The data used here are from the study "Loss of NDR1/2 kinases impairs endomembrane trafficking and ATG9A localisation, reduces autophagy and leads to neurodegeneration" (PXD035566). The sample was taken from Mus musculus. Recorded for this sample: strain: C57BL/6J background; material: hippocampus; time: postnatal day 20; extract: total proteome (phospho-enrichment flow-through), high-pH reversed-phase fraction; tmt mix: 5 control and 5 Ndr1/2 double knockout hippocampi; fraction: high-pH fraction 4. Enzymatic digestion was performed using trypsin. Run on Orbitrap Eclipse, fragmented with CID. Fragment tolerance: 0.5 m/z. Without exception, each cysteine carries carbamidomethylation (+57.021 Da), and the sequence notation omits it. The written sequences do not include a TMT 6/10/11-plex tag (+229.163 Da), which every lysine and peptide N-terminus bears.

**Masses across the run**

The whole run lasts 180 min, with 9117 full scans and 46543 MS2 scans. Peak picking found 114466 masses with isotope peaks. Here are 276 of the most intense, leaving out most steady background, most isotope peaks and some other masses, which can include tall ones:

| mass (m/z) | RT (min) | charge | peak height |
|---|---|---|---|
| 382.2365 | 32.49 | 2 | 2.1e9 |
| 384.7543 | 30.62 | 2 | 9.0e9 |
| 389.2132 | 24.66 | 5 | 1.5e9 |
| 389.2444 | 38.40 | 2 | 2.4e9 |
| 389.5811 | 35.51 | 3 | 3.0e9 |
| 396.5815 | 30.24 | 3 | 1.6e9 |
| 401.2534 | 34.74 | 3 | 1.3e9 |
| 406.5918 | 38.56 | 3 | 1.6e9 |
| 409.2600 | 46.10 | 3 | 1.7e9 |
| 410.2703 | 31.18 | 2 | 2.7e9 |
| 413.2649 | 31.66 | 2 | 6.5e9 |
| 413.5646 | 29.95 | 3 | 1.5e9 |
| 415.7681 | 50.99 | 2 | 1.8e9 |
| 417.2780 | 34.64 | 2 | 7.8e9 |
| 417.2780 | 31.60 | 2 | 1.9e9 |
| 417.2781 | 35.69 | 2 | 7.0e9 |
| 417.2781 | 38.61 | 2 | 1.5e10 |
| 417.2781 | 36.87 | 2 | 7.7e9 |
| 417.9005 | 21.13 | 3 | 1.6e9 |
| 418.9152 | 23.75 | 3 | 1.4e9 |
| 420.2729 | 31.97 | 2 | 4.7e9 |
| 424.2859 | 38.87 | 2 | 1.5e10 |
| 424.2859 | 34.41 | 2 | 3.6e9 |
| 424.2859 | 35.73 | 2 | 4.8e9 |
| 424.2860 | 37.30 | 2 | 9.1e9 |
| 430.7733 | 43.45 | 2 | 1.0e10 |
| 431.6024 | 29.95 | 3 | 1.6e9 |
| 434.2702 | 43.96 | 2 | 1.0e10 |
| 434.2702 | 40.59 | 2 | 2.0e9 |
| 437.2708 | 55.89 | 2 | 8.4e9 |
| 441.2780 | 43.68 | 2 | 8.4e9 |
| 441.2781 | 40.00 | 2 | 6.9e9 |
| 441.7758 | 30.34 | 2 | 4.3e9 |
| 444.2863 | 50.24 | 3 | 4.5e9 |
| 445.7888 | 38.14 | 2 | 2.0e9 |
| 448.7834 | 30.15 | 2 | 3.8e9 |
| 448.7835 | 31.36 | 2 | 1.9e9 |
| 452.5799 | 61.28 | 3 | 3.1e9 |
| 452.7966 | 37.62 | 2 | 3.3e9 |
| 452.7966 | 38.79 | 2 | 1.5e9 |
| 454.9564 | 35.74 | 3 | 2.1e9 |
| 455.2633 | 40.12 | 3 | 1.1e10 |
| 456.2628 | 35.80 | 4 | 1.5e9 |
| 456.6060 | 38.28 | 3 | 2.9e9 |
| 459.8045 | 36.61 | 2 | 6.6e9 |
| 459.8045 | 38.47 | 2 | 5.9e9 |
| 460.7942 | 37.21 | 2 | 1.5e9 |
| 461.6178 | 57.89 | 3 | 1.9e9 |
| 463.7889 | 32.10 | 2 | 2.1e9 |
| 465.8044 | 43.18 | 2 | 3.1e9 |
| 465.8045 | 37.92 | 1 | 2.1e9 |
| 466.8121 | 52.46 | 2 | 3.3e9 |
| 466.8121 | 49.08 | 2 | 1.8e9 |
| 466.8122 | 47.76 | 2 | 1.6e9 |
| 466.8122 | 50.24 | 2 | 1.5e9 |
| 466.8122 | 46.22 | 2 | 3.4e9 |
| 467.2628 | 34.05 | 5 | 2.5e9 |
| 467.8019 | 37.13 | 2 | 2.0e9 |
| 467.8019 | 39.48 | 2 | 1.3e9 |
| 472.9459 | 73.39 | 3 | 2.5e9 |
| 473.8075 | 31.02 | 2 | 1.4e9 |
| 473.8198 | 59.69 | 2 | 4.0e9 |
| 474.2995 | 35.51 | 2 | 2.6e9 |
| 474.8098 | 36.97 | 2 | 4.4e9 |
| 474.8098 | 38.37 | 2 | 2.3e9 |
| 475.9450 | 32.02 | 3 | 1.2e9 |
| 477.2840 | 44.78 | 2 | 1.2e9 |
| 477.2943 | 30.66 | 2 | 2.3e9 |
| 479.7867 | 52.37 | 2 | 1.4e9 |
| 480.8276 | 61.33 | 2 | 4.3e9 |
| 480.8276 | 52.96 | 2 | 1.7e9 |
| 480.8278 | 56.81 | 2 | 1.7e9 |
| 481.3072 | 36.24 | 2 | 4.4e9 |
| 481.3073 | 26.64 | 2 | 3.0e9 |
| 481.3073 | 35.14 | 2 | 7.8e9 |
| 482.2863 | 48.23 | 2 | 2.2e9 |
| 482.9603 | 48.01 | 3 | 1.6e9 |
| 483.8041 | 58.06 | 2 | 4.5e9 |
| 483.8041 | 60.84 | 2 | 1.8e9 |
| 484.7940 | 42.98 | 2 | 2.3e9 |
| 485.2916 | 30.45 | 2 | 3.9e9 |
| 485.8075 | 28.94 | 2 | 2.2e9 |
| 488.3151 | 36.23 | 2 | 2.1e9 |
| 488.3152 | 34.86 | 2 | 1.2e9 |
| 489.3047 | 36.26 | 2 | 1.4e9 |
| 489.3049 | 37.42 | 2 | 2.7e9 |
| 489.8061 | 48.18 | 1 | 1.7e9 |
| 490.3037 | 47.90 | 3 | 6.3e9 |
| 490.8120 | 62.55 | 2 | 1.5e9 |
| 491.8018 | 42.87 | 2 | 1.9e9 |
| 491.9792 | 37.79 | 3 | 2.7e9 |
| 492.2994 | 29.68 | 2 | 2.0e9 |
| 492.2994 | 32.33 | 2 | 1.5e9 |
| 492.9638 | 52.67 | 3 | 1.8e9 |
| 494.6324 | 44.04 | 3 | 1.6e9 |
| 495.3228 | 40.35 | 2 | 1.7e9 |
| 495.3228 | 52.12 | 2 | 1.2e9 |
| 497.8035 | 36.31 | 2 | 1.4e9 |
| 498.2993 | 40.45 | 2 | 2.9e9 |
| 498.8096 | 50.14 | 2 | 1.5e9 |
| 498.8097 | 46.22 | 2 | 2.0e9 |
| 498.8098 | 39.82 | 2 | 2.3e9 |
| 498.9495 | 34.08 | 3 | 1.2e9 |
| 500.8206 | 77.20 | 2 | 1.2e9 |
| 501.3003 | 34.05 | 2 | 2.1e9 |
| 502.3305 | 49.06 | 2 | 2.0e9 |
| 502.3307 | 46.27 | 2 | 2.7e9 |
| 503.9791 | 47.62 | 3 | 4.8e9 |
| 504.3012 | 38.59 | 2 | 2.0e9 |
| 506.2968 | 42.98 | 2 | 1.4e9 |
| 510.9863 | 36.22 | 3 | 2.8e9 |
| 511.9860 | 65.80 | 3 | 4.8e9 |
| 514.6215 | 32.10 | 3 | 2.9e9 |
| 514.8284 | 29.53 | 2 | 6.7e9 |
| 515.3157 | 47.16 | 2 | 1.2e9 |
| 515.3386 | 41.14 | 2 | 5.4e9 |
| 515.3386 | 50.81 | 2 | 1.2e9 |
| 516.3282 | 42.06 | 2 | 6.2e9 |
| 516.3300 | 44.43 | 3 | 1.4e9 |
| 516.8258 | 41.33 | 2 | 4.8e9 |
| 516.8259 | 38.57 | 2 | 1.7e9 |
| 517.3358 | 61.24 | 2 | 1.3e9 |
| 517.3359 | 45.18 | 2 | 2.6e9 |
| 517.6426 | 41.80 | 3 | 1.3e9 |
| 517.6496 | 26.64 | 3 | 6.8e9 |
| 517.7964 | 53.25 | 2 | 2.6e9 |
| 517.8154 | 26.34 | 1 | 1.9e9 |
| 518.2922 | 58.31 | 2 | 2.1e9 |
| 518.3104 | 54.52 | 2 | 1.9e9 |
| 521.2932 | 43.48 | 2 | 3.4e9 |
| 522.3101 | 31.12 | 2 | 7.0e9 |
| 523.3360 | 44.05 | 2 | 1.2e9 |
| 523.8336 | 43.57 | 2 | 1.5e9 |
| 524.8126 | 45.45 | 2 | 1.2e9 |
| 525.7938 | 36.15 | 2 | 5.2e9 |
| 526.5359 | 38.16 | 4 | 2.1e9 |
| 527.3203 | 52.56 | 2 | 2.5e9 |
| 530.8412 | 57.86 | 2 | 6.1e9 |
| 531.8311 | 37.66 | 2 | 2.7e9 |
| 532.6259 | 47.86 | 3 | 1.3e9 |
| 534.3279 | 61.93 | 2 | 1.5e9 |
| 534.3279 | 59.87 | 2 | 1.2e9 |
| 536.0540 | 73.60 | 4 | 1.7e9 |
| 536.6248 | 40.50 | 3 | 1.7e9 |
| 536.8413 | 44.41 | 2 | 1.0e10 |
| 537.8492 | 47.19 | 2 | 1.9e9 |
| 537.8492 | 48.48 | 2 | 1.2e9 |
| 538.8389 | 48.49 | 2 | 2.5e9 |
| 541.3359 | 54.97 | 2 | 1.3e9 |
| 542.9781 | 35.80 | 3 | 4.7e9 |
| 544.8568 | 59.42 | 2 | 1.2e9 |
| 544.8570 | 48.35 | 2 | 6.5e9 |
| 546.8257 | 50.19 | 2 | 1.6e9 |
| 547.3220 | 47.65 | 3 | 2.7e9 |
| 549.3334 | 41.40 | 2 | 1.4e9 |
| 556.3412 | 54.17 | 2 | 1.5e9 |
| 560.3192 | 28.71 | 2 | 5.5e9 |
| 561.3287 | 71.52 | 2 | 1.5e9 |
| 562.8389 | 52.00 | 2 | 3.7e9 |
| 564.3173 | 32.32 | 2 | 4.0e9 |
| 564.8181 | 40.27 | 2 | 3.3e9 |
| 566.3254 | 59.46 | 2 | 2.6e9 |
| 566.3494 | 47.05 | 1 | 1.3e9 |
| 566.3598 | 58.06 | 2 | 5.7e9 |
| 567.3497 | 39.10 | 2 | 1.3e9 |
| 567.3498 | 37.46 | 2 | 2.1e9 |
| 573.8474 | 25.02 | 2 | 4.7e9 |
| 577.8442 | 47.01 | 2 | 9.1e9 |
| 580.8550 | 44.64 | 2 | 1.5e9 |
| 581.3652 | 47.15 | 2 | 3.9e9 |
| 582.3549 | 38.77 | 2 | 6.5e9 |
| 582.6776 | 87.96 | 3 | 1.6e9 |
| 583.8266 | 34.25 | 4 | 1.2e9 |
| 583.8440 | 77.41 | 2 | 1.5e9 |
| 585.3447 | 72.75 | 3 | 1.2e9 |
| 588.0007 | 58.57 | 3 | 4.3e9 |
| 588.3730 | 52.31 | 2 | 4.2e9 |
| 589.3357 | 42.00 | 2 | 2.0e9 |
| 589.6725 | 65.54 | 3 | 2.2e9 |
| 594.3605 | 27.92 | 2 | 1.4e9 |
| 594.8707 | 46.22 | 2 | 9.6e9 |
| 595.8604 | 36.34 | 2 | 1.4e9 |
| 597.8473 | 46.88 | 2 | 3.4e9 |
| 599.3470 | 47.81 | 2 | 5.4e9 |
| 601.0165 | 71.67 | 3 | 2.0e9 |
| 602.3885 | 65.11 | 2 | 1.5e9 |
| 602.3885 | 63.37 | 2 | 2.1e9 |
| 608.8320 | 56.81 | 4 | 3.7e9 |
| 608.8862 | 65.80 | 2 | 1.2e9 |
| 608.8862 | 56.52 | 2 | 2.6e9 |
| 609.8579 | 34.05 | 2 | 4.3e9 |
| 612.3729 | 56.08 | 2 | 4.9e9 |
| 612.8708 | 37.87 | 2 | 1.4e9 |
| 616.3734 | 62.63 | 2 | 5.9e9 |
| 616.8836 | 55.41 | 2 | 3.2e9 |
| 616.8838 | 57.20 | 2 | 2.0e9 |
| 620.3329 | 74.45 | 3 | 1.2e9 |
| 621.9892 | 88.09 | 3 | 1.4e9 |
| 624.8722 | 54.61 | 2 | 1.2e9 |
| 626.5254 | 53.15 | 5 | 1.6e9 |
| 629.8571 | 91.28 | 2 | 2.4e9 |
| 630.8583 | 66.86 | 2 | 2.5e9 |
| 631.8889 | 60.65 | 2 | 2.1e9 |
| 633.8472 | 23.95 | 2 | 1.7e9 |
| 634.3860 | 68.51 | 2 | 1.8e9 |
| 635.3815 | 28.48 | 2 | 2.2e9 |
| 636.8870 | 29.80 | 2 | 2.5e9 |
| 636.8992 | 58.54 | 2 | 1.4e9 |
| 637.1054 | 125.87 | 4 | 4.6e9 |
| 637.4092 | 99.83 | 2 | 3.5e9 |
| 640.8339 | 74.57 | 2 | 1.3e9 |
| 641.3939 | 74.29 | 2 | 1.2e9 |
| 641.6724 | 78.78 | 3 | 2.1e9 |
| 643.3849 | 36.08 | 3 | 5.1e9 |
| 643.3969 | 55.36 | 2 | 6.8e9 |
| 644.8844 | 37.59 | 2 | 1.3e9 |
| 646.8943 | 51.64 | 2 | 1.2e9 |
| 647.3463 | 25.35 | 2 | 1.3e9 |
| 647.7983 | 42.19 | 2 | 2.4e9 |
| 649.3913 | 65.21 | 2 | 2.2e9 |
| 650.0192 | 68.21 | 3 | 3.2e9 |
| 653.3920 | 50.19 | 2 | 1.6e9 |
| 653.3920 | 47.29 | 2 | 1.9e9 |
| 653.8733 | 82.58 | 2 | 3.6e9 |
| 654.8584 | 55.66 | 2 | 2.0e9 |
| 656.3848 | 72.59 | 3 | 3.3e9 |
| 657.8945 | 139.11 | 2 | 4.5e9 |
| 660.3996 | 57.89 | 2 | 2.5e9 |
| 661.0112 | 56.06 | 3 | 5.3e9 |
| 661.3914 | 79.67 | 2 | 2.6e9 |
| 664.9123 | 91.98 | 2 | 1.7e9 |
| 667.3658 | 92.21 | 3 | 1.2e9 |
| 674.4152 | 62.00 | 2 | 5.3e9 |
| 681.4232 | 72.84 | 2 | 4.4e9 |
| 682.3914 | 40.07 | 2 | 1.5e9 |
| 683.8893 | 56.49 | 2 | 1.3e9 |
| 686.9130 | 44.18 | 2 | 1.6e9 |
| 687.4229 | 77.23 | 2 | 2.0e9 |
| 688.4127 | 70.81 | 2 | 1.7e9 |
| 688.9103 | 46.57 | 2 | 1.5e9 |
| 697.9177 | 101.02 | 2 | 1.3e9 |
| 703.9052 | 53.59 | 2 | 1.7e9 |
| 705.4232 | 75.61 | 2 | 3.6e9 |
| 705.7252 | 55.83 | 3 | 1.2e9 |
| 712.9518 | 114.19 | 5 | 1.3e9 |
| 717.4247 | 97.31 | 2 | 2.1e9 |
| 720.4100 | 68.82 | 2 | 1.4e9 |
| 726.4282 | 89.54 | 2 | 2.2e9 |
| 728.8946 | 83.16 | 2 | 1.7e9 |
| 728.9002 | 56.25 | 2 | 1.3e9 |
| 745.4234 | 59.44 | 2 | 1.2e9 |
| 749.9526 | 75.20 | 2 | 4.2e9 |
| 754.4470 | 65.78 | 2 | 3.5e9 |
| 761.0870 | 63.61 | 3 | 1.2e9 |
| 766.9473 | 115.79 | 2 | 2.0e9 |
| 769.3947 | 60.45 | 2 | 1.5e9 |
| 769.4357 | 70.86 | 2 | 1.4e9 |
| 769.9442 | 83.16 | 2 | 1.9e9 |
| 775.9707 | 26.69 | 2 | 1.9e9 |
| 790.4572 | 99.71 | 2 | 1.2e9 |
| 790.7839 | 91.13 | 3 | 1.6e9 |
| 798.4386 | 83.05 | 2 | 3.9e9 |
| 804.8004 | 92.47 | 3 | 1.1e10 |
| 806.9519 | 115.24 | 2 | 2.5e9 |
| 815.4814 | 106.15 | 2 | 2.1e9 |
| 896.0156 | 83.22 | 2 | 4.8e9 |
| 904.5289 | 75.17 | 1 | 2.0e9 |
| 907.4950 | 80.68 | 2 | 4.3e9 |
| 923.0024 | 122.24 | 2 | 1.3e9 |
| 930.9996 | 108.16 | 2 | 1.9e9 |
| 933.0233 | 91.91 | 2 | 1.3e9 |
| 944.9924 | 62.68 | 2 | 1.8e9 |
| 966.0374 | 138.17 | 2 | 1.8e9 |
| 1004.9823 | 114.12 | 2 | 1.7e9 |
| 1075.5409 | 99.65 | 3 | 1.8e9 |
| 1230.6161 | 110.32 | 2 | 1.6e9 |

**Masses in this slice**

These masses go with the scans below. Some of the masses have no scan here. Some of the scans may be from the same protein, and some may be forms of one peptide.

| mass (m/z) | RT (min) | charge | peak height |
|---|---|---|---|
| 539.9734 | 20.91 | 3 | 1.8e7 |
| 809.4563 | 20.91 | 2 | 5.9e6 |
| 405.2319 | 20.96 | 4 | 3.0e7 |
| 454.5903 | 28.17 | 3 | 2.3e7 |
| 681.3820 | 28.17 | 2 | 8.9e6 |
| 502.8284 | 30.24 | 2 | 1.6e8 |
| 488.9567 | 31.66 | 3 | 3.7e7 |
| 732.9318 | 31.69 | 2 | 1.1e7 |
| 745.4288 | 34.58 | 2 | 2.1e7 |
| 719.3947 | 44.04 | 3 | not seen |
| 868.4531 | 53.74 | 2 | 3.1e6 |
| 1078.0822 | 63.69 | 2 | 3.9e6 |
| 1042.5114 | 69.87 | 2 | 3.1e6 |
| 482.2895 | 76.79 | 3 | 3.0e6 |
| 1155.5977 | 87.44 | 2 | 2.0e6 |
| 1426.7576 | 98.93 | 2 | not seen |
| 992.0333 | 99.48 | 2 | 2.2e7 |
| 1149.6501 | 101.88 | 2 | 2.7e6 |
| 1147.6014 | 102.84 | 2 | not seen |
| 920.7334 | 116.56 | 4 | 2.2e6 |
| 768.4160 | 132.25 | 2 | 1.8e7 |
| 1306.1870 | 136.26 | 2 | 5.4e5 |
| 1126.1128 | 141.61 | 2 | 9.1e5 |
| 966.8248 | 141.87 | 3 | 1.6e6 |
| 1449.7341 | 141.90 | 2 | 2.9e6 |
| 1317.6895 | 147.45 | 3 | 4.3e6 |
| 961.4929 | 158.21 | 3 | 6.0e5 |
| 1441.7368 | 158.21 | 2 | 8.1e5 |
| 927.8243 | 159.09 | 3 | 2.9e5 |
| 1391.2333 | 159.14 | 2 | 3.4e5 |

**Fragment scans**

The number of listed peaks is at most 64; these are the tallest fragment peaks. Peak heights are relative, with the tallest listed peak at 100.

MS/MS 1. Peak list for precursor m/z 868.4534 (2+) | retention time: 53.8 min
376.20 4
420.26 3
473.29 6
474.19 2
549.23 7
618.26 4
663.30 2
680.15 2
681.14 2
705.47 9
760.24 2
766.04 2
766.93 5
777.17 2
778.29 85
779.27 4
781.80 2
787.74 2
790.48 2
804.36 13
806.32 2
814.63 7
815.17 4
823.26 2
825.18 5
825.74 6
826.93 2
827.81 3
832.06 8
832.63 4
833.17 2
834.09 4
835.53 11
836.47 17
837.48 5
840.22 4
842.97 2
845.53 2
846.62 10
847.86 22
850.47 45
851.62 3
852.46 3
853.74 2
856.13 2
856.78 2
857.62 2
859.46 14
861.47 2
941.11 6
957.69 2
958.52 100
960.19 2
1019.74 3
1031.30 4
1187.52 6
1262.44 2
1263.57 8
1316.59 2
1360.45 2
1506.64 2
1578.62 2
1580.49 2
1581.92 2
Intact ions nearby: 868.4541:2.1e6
Interpretation: W(+3.99)EGGDPGVSNQK, probability 90%
What each peak is: y1 376.20; b1 420.26; b2 549.23; y3 618.26; b4 663.30; y4 705.47; b5-18 760.24; b5 778.29; b5 iso1 779.27; y5 804.36; p-18(2+) 859.46; y6 861.47; y7 958.52; b8 1031.30; y10 1187.52; y11 1316.59

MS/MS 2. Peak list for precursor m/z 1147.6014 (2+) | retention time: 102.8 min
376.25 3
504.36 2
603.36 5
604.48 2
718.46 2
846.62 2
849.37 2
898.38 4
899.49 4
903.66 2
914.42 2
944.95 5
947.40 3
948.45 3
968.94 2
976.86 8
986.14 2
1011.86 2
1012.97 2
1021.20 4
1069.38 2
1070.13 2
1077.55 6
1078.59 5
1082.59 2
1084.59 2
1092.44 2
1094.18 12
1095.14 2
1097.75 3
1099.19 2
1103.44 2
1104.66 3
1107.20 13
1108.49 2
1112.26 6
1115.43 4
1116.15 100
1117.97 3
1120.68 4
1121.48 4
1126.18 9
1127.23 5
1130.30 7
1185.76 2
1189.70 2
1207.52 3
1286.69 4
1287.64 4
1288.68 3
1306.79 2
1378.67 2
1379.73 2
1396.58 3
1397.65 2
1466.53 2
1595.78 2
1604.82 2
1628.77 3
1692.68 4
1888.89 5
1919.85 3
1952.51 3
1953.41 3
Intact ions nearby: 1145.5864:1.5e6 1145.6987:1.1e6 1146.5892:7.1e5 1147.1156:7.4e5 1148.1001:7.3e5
Interpretation: LPLM(+15.99)ECVQMTQDVQK, probability 85%
What each peak is: y1 376.25; y2 504.36; y3 603.36; y3 iso1 604.48; y4 718.46; y5 846.62; y6 947.40; y14(2+) 976.86; y8-17 1189.70; y9-18 1287.64

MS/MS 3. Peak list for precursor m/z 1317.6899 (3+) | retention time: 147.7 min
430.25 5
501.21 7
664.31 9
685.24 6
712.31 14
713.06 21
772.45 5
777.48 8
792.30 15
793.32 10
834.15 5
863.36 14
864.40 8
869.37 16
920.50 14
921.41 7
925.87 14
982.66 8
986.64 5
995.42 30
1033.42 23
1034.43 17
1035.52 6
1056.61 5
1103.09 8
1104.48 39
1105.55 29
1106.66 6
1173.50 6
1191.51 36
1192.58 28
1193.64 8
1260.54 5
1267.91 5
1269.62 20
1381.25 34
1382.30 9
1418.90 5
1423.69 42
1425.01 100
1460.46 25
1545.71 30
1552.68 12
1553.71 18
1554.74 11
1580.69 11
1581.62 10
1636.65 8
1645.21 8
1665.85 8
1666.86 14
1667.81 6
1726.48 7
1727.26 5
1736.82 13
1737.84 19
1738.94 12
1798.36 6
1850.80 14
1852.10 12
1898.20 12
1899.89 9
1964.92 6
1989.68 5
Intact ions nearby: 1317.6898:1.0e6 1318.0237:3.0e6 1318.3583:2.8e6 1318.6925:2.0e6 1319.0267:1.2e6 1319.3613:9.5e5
Interpretation: EAAYQAGLASPENSEQLIIALEPEAASIYCRK, probability 99%
What each peak is: b2 430.25; b3 501.21; b4 664.31; y10(2+) 712.31; b5 792.30; b6 863.36; b6 iso1 864.40; y13(2+) 869.37; b7 920.50; b7 iso1 921.41; y14(2+) 925.87; b17(2+) 995.42; b8 1033.42; b8 iso1 1034.43; y17(2+) 1103.09; b9 1104.48; b9 iso1 1105.55; b10-18 1173.50; b10 1191.51; b10 iso1 1192.58; a11 1260.54; y20(2+) 1267.91; y10 1423.69; y11 1552.68; y27(2+) 1580.69; y12 1665.85; y13 1736.82

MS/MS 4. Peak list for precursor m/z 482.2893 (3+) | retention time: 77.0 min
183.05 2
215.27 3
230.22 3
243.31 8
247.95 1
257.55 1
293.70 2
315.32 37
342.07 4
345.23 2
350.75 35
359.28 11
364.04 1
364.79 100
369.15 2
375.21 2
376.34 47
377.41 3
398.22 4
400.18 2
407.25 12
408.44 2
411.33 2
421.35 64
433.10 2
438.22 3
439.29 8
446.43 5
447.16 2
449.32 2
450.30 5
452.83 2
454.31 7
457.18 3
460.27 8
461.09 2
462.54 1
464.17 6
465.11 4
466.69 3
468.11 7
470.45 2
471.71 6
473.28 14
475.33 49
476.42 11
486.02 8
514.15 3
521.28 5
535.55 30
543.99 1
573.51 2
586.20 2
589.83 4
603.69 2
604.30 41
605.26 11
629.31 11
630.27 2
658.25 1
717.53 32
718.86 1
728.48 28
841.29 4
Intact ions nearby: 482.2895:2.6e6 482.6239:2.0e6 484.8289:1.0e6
Interpretation: FHDVLEVK, probability 99%
What each peak is: b3(2+) 315.32; y4(2+) or y1-17 359.28; b4(2+) 364.79; y1 376.34; y1 iso1 377.41; b5(2+) 421.35; y2 475.33; y2 iso1 476.42; b6(2+) 486.02; b7(2+) 535.55; y3 604.30; y3 iso1 605.26; b3 629.31; b3 iso1 630.27; y4 717.53; b4 728.48

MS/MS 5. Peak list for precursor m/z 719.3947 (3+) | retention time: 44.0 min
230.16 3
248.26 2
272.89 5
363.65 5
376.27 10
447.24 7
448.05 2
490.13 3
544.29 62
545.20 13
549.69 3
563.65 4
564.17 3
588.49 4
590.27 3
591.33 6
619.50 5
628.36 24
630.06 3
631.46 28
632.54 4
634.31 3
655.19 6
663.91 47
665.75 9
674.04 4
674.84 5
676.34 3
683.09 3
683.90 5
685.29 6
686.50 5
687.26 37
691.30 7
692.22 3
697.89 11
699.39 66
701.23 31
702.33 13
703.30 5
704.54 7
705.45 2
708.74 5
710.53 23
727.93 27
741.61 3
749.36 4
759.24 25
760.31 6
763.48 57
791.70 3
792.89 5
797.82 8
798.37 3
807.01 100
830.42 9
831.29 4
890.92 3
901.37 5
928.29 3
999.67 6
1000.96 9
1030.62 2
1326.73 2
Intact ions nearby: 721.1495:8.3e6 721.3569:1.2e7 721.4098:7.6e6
Interpretation: APRGDVTAEEAAGASPAK, probability 99%
What each peak is: b5(2+) 363.65; y1 376.27; y2 447.24; y2 iso1 448.05; y3 544.29; y3 iso1 545.20; b9(2+) 563.65; b10(2+) 628.36; y4 631.46; y4 iso1 632.54; b11(2+) 663.91; b12(2+) 699.39; y5 702.33; y5 iso1 703.30; b13(2+) 727.93; y6 759.24; y6 iso1 760.31; b14(2+) 763.48; y15-18(2+) 792.89; b15(2+) 807.01; y7 830.42; y7 iso1 831.29; b17(2+) 890.92; y8 901.37; y9 1030.62; b11 1326.73

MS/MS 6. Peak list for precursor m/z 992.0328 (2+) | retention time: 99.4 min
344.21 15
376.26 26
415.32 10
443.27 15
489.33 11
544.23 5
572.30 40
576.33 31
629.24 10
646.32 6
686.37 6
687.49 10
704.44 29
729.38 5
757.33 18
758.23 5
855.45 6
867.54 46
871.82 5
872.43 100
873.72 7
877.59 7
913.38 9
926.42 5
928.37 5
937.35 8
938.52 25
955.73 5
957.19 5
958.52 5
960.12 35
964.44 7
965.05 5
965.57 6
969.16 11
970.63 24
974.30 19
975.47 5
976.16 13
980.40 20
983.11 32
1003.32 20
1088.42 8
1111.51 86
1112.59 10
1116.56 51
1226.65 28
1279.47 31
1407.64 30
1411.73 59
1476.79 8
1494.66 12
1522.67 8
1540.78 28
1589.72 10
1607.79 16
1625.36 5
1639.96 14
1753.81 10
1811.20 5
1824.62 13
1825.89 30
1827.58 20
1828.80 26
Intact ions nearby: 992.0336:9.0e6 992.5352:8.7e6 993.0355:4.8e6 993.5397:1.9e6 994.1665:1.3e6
Interpretation: NVEGQDMLYQSLK, probability 99%
What each peak is: b1 344.21; y1 376.26; a2 415.32; b2 443.27; y2 489.33; a3 544.23; b3 572.30; y3 576.33; b4 629.24; y4-18 686.37; y4-17 687.49; y4 704.44; a5 729.38; b5 757.33; b5 iso1 758.23; b6-17 855.45; y5 867.54; b6 872.43; y6 980.40; p-18(2+) 983.11; b7 1003.32; y7 1111.51; y7 iso1 1112.59; b8 1116.56; y8 1226.65; b9 1279.47; b10 1407.64; y10 1411.73; b11-18 1476.79; b11 1494.66; y11-18 1522.67; y11 1540.78; b12-18 1589.72; b12 1607.79; y12 1639.96

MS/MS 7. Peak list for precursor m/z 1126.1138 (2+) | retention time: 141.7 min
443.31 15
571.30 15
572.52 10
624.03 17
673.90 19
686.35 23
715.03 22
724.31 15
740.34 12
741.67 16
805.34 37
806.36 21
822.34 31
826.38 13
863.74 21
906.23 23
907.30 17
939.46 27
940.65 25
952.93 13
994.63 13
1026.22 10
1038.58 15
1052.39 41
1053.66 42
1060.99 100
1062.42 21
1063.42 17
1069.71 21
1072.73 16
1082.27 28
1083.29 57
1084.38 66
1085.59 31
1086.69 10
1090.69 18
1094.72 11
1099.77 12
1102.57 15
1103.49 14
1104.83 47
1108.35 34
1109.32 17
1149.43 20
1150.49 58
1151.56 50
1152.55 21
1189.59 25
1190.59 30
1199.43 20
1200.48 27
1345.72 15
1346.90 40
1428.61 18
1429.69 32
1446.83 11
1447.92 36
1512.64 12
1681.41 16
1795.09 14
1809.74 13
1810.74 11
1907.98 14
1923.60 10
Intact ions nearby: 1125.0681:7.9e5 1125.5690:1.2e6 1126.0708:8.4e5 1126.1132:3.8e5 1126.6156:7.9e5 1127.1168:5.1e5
Interpretation: DLGPTLLIHGVTPVTCTDL, probability 99%
What each peak is: b10(2+) 624.03; y7 805.34; y7 iso1 806.36; b14(2+) 822.34; b6 826.38; y8 906.23; b7 939.46; b8 1052.39; y10 1062.42; y10 iso1 1063.42; b9 1189.59; y11 1199.43; b11 1345.72; b12-18 1428.61; b12 1446.83

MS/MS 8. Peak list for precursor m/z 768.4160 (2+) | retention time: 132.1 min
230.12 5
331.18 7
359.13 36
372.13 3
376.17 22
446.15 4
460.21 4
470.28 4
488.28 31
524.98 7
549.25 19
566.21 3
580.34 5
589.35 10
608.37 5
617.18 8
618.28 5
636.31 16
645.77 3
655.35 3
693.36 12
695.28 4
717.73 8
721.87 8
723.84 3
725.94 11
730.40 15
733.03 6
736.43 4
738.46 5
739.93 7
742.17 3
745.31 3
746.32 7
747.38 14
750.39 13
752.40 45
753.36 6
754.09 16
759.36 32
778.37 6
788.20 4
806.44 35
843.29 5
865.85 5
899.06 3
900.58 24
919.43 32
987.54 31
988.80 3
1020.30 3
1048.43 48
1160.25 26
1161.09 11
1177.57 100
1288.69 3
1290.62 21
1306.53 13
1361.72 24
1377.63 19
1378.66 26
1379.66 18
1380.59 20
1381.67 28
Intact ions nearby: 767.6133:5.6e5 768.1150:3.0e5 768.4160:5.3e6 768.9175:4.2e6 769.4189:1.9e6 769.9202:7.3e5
Interpretation: EW(+3.99)SGLLEELAR, probability 85%
What each peak is: a1 331.18; y3 or b1 359.13; y4-18 470.28; y4 488.28; b2 549.25; y10-18(2+) 580.34; y10(2+) 589.35; a3 608.37; y5 617.18; b3 636.31; b4 693.36; y6 730.40; p-18(2+) 759.36; a5 778.37; b5 806.44; y8 900.58; b6 919.43; y9 987.54; b7 1048.43; y10 1177.57; b9 1290.62; b10 1361.72

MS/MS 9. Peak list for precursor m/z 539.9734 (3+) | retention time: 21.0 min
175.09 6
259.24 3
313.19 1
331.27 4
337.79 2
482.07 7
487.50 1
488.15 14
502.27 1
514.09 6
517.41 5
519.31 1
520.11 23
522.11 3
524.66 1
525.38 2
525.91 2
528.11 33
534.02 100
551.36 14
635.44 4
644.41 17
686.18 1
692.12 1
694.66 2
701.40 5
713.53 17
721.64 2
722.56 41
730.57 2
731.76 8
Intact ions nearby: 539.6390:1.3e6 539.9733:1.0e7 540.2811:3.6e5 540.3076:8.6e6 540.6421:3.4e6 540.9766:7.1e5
Interpretation: SKPAGSDGERR, probability 90%
What each peak is: y1 175.09; y4(2+) 259.24; y2 331.27; b2(2+) 337.79; b10(3+) 482.07; y4 517.41; p-18(3+) 534.02; b7(2+) 551.36; b9-18(2+) 635.44; b9(2+) 644.41; y6-18 701.40; b10-18(2+) 713.53; b10(2+) 722.56

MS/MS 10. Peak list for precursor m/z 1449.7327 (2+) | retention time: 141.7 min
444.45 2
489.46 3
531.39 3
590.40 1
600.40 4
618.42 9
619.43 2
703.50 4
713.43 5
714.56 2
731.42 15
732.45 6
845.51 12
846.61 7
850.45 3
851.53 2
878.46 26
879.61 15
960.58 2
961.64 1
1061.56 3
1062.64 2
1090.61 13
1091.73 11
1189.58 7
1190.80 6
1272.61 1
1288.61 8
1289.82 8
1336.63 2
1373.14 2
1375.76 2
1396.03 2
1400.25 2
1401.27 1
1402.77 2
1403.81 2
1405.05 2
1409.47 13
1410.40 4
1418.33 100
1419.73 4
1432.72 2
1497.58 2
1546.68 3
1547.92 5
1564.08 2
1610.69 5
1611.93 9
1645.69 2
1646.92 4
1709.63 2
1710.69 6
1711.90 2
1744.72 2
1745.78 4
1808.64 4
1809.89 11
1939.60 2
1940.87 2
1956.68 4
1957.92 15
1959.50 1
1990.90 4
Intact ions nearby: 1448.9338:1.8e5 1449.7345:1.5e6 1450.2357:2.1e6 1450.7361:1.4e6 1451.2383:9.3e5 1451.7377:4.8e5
Interpretation: DVSSLFPDVVNCM(+15.99)QTDNLELK, probability 95%
What each peak is: y2 489.46; b3 531.39; y3 618.42; y3 iso1 619.43; a5 703.50; b5 or y4 731.42; y5 845.51; y5 iso1 846.61; a6 850.45; b6 878.46; b6 iso1 879.61; y6 960.58; y6 iso1 961.64; y7 1061.56; b8 1090.61; b8 iso1 1091.73; b10 1288.61; y9 1336.63; b11 1402.77; b11 iso1 1403.81; y11 1610.69; a14 1809.89

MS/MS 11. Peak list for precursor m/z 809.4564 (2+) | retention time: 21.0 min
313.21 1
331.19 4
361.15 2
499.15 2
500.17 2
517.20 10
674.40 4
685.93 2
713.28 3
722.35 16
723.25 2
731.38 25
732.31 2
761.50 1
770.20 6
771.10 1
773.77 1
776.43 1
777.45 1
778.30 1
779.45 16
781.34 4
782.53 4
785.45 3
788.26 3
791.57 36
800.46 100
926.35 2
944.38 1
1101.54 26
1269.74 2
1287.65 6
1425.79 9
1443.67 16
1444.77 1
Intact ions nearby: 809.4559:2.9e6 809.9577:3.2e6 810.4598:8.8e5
The same neutral mass as scan 9, in a different charge state and at about the same time. The peaks in common include scan 9's b10(2+), y2 and y4.
Interpretation: SKPAGSDGERR, probability 99%
What each peak is: y2 331.19; y4 517.20; b2 674.40; b10(2+) 722.35; p-18(2+) 800.46; y9-18 926.35; b7 1101.54; b9 1287.65; b10-18 1425.79; b10 1443.67; b10 iso1 1444.77

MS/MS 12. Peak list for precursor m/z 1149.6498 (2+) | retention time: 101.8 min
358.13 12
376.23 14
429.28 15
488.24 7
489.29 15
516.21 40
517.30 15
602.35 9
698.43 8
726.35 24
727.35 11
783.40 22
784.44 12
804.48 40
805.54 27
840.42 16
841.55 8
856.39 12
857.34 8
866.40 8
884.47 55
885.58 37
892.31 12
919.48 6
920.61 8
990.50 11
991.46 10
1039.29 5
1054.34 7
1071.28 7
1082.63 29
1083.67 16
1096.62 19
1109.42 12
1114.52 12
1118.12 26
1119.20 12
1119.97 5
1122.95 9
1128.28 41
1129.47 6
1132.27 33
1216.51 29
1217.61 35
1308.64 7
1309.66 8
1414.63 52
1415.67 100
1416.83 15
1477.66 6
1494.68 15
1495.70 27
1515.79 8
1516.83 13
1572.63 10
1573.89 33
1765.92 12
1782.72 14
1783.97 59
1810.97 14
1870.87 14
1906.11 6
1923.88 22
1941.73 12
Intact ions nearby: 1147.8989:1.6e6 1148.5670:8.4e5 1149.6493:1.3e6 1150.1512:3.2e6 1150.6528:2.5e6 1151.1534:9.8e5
Interpretation: QASPLGTPTPEADTTLLK, probability 99%
What each peak is: b1 358.13; y1 376.23; b2 429.28; a3 488.24; y2 489.29; b3 516.21; b3 iso1 517.30; y3 602.35; a5 698.43; b5 726.35; b5 iso1 727.35; b6 783.40; b6 iso1 784.44; y5 804.48; a7 856.39; b7-18 866.40; b7 884.47; b7 iso1 885.58; y6 919.48; y7 990.50; b9 1082.63; b9 iso1 1083.67; y9 1216.51; b11 1308.64; y11 1414.63; b13-17 1477.66; b13 1494.68; y12 1515.79; y15-17 1765.92; b17-17 1906.11

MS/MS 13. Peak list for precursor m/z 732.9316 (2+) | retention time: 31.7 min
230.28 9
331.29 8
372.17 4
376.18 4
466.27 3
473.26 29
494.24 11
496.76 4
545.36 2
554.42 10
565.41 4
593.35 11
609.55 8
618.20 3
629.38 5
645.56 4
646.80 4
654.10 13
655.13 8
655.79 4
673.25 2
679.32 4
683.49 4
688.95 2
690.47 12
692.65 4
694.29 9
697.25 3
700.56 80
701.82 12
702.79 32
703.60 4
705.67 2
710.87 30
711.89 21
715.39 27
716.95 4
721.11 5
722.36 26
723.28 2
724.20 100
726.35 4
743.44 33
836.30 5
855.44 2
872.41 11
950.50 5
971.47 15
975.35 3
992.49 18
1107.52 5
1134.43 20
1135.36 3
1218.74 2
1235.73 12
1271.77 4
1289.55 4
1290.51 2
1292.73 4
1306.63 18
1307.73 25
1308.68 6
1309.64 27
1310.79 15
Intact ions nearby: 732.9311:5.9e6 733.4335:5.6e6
Interpretation: TYVENRPK, probability 99%
What each peak is: b1 331.29; y4(2+) 372.17; y1 376.18; a2 466.27; y2 473.26; b2 494.24; a3 565.41; b3 593.35; y3 629.38; b4 722.36; b4 iso1 723.28; p-18(2+) 724.20; y4-17 726.35; y4 743.44; b5 836.30; y5-17 855.44; y5 872.41; y6 971.47; b6 992.49

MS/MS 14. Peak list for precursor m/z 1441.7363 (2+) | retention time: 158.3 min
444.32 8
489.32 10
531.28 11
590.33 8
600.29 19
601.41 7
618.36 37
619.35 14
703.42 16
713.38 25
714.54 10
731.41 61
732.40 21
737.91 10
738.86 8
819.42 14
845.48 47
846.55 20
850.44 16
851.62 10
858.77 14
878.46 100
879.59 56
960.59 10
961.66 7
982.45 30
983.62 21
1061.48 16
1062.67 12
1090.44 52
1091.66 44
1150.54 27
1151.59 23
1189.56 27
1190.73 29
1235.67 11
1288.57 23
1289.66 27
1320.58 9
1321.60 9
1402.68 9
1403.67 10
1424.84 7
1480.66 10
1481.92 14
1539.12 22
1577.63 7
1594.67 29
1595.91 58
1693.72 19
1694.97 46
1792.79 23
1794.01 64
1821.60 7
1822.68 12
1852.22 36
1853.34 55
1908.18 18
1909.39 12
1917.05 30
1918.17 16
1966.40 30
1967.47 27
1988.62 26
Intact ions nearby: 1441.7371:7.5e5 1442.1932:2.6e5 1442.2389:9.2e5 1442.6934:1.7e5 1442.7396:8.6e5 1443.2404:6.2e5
Compared with scan 10, this peptide measures about 15.99 Da lighter. Shared peaks include that scan's b8, b10, b11, y2, y3, y5, y6 and y7. Moved by the same mass: that scan's y9 to 1320.58, y11 to 1594.67.
Interpretation: DVSSLFPDVVNCMQTDNLELK, probability 95%
What each peak is: b2 444.32; y2 489.32; b3 531.28; a4 590.33; b4-18 or y3-18 600.29; y3 618.36; y3 iso1 619.35; a5 703.42; b5-18 or y4-18 713.38; y4 731.41; y4 iso1 732.40; y5 845.48; y5 iso1 846.55; a6 850.44; b6 878.46; b6 iso1 879.59; y6 960.59; y6 iso1 961.66; y7 1061.48; y7 iso1 1062.67; b8 1090.44; y8 or b9 1189.56; b10 1288.57; y9 1320.58; y9 iso1 1321.60; b11 1402.68; y10 1480.66; y11-17 1577.63; y11 1594.67; b13 or y12 1693.72; y13 1792.79

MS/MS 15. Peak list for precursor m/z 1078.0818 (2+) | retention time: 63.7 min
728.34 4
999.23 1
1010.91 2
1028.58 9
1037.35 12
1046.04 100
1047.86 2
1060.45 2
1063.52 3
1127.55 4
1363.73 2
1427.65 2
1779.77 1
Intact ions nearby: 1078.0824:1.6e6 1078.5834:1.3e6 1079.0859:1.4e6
Interpretation: RNVEGQDM(+15.99)LYQSLK, probability 60%
What each peak is: b4 728.34; b7 1028.58; y7 1127.55; y10 1427.65; b13 1779.77

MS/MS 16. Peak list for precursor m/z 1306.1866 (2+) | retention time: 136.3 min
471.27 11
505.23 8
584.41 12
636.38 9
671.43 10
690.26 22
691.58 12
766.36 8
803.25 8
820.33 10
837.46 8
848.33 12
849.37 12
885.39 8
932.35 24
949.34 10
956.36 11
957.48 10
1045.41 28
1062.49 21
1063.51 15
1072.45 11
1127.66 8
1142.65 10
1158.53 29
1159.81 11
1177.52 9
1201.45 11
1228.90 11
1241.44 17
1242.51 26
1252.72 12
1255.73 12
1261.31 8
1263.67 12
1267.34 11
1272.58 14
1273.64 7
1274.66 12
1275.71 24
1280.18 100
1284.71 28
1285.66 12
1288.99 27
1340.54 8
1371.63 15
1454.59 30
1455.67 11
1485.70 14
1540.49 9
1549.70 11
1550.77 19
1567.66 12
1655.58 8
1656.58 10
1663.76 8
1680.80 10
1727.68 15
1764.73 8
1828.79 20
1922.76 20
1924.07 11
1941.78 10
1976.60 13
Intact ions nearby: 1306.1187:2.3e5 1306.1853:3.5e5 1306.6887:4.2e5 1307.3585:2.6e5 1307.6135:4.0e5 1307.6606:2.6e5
Interpretation: QLLSLTNQCFDIEEEVSK, probability 99%
What each peak is: b2 471.27; b3 584.41; b4 671.43; y4 691.58; b5-18 766.36; y5-17 803.25; y5 820.33; b6 885.39; y6 949.34; y7 1062.49; y7 iso1 1063.51; b8 1127.66; y8 1177.52; b11 1549.70

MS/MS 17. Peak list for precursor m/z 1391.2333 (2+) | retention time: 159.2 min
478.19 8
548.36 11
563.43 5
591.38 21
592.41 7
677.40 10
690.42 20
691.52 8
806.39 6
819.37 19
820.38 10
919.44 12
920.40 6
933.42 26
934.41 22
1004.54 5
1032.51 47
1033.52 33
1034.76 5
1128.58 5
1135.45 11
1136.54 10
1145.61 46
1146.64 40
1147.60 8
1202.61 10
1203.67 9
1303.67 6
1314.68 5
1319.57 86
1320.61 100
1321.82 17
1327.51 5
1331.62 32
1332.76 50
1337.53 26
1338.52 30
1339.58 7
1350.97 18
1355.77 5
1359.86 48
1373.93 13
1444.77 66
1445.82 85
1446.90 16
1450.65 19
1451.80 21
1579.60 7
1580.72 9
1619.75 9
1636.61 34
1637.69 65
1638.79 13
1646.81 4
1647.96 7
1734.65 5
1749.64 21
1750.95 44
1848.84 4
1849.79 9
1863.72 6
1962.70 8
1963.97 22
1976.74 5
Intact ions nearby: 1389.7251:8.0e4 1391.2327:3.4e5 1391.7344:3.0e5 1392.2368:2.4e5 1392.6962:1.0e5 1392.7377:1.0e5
Interpretation: TFLVENVIGEIW(+15.99)SELEEGDK, probability 90%
What each peak is: b2 478.19; y3 548.36; a3 563.43; b3 591.38; b3 iso1 592.41; y4 677.40; b4 690.42; b4 iso1 691.52; y5 806.39; b5 819.37; b5 iso1 820.38; y6 919.44; y6 iso1 920.40; b6 933.42; a7 1004.54; b7 1032.51; b7 iso1 1033.52; b8-17 1128.58; y8 1135.45; b8 1145.61; b8 iso1 1146.64; b9 1202.61; b9 iso1 1203.67; a10 1303.67; b10-17 1314.68; y9-18 1319.57; b10 1331.62; y9 1337.53; b11 1444.77; y10 1450.65; y10 iso1 1451.80; y11 1579.60; y12-17 1619.75; y12 1636.61; b12 1646.81; y13 1749.64; y14 1848.84

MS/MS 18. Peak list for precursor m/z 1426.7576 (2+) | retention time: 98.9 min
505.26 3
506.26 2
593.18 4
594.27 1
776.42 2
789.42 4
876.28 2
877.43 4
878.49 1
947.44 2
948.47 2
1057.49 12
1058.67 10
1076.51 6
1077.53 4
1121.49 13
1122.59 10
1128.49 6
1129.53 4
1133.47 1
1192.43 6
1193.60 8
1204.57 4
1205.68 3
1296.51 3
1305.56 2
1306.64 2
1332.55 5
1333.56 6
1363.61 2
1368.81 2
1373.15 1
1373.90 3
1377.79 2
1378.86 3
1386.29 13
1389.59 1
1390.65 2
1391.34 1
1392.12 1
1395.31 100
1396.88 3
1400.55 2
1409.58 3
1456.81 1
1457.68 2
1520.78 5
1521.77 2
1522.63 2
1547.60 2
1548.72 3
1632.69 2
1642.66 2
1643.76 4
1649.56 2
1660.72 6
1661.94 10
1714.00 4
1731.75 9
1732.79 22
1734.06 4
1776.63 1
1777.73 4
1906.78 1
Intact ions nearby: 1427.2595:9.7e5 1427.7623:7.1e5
Interpretation: YLSPVSAEGAQGGTIAPM(+15.99)TGTIEK, probability 99%
What each peak is: y2 505.26; b3 593.18; b3 iso1 594.27; y5 776.42; b5 789.42; y6 877.43; y6 iso1 878.49; b7 947.44; b7 iso1 948.47; b8 1076.51; b8 iso1 1077.53; y8 1121.49; y8 iso1 1122.59; b9 1133.47; y9 1192.43; b10 1204.57; b10 iso1 1205.68; y10 1305.56; y10 iso1 1306.64; b11 1332.55; b11 iso1 1333.56; y13 1520.78; y13 iso1 1521.77; b14 1547.60; b15-17 1643.76; b15 1660.72; b16 1731.75

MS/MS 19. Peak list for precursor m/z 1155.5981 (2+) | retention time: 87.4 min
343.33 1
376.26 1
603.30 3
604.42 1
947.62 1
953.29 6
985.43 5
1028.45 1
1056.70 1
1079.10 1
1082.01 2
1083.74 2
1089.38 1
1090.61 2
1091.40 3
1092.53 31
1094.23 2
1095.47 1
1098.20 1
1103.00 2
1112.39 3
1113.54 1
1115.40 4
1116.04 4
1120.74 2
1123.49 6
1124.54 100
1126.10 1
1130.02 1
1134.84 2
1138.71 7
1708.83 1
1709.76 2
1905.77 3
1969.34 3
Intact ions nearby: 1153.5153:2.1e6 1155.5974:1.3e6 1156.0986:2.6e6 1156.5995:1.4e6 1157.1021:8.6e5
Interpretation: LPLM(+15.99)ECVQM(+15.99)TQDVQK, probability 90%
What each peak is: y1 376.26; y3 603.30; y3 iso1 604.42

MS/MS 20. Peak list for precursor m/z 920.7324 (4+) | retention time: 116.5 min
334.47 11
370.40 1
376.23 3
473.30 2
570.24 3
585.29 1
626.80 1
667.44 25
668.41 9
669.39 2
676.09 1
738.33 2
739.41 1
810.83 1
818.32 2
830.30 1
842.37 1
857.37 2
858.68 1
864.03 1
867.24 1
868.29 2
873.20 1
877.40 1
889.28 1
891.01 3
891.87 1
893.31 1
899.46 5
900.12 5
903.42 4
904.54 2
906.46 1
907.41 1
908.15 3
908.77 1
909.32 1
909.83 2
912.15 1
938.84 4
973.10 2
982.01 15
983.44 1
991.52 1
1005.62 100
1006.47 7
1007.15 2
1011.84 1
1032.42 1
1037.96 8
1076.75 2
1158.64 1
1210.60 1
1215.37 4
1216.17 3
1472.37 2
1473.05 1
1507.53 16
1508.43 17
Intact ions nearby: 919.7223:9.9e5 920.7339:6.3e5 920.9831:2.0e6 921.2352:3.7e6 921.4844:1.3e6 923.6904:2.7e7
Interpretation: RISVDEALQHPYINVWYDPSEAEAPPPK, probability 90%
What each peak is: y4(2+) or b4-18(2+) 334.47; y1 376.23; y2 473.30; y3 570.24; y4 667.44; y14(2+) 908.15; b24(3+) 1005.62; b25(3+) 1037.96; b18(2+) 1215.37; b24(2+) 1507.53

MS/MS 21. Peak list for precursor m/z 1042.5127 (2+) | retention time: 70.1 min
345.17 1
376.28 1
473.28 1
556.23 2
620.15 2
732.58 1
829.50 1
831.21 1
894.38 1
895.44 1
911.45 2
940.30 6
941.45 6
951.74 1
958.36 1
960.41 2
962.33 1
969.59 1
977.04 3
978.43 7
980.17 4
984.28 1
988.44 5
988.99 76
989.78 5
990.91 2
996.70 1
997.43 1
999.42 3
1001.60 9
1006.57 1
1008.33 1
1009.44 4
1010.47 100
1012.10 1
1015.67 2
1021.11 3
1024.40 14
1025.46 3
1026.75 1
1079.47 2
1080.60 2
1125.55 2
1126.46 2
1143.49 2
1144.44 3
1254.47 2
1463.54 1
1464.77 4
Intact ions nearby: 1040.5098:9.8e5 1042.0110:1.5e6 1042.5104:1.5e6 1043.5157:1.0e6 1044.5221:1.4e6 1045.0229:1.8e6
Interpretation: DAGM(+15.99)PIQGQPCFCK picked at isotope +1, probability 85%
What each peak is: b7-17 941.45; b9-17 1126.46

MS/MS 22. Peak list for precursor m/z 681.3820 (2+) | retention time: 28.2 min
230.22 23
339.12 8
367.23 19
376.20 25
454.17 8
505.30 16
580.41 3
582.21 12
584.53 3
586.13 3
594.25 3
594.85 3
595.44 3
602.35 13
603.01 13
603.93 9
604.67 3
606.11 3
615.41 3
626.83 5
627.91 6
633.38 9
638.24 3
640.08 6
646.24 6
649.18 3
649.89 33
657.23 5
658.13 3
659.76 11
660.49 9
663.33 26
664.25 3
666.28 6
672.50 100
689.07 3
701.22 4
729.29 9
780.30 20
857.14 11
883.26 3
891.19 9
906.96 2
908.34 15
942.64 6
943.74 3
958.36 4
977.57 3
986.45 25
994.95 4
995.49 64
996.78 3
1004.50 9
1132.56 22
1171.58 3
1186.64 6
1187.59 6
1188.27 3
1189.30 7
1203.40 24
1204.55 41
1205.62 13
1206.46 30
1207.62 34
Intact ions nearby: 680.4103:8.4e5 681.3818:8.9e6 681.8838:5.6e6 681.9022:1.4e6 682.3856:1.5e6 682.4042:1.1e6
Interpretation: HSQFQEK, probability 99%
What each peak is: a1 339.12; b1 367.23; y1 376.20; b2 454.17; y2 505.30; b3 582.21; y3-18 615.41; y3 633.38; p-18(2+) 672.50; b4 729.29; y4 780.30; b5 857.14; y5 908.34; y6-18 977.57; b6 986.45; y6 995.49

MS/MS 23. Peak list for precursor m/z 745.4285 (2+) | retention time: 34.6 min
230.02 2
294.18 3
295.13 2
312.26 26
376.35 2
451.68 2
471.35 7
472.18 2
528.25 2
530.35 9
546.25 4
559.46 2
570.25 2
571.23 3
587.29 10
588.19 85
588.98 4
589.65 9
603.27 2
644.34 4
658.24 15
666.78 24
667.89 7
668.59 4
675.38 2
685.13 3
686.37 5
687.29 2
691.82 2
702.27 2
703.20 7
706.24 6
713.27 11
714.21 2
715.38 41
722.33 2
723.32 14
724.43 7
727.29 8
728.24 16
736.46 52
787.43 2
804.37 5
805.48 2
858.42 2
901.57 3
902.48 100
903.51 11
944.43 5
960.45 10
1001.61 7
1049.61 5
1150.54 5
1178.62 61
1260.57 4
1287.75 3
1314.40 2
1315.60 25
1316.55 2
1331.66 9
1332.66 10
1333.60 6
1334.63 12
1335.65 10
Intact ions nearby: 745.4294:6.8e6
Interpretation: KVTDFEHR, probability 99%
What each peak is: y2-18 294.18; y2 312.26; y4-18 570.25; y4-17 571.23; b1 587.29; y4 588.19; b6(2+) 589.65; a2 or b7(2+) 658.24; b2-18 668.59; y5-18 685.13; b2 686.37; b2 iso1 687.29; y5 703.20; p-18(2+) 736.46; b3 787.43; y6 804.37; y6 iso1 805.48; b4 902.48; b5 1049.61; a6 1150.54; b6 1178.62; a7 1287.75; b7 1315.60; b7 iso1 1316.55

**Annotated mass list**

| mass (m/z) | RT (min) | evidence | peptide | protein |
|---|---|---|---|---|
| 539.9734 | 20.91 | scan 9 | SKPAGSDGERR | Hnrnpul2 |
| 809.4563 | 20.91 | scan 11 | SKPAGSDGERR | Hnrnpul2 |
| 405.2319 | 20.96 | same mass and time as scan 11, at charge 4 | SKPAGSDGERR | Hnrnpul2 |
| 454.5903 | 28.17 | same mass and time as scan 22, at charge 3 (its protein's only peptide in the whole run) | HSQFQEK | Sec23ip (rests on one peptide) |
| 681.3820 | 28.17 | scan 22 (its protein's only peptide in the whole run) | HSQFQEK | Sec23ip (rests on one peptide) |
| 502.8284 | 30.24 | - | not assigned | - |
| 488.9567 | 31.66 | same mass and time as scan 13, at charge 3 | TYVENRPK | Mapk8 |
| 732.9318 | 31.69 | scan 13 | TYVENRPK | Mapk8 |
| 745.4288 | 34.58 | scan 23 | KVTDFEHR | Pfkp |
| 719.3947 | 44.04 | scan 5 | APRGDVTAEEAAGASPAK | Marcksl1 |
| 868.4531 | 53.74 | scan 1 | W(+3.99)EGGDPGVSNQK | Hspa12a |
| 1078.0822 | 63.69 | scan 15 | RNVEGQDM(+15.99)LYQSLK (uncertain) | Ap2b1 (or a close relative), if the peptide is right |
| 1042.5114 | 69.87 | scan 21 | DAGM(+15.99)PIQGQPCFCK picked at isotope +1 | Ago2 (or a close relative) |
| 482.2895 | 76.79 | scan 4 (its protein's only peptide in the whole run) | FHDVLEVK | Kcnj16 (rests on one peptide) |
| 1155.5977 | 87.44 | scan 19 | LPLM(+15.99)ECVQM(+15.99)TQDVQK | Pfkp |
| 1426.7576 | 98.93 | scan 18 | YLSPVSAEGAQGGTIAPM(+15.99)TGTIEK | Mccc1 |
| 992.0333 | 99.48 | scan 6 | NVEGQDMLYQSLK | Ap2b1 (or a close relative) |
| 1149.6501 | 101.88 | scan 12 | QASPLGTPTPEADTTLLK | Rem2 |
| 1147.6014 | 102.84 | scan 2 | LPLM(+15.99)ECVQMTQDVQK | Pfkp |
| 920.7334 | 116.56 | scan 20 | RISVDEALQHPYINVWYDPSEAEAPPPK | Mapk8 |
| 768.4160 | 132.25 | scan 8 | EW(+3.99)SGLLEELAR | Pfkp |
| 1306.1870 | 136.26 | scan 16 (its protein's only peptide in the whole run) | QLLSLTNQCFDIEEEVSK | Tbk1 (rests on one peptide) |
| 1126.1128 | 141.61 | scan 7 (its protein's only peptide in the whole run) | DLGPTLLIHGVTPVTCTDL | Slc12a9 (rests on one peptide) |
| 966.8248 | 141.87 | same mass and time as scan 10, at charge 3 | DVSSLFPDVVNCM(+15.99)QTDNLELK | Ap2b1 |
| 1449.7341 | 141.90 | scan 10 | DVSSLFPDVVNCM(+15.99)QTDNLELK | Ap2b1 |
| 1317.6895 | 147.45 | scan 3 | EAAYQAGLASPENSEQLIIALEPEAASIYCRK | Hspa12a |
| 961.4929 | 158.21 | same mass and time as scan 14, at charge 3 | DVSSLFPDVVNCMQTDNLELK | Ap2b1 |
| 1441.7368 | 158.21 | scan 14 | DVSSLFPDVVNCMQTDNLELK | Ap2b1 |
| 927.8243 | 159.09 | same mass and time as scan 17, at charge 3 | TFLVENVIGEIW(+15.99)SELEEGDK | Hspa12a |
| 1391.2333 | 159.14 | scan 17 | TFLVENVIGEIW(+15.99)SELEEGDK | Hspa12a |

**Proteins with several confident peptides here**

- Scans 1, 3 and 17: 3 peptides of Heat shock 70 kDa protein 12A (Hspa12a, Q8K0U4). These scans cover residues 87-98, 217-248 and 291-310 of its 675 residues.
- Scans 2, 8, 19 and 23: 3 peptides of ATP-dependent 6-phosphofructokinase, platelet type (Pfkp, Q9WUA3). These scans cover residues 139-149, 354-368 and 736-743 of its 784 residues.
- Scans 6, 10 and 14: 2 peptides of AP-2 complex subunit beta (Ap2b1, Q9DBG3). These scans cover residues 46-66 and 880-892 of its 937 residues. 1 of the peptides could also come from a close relative. Scan 15 may belong here too.
- Scans 13 and 20: 2 peptides of Mitogen-activated protein kinase 8 (Mapk8, Q91Y86). These scans cover residues 258-265 and 309-336 of its 384 residues.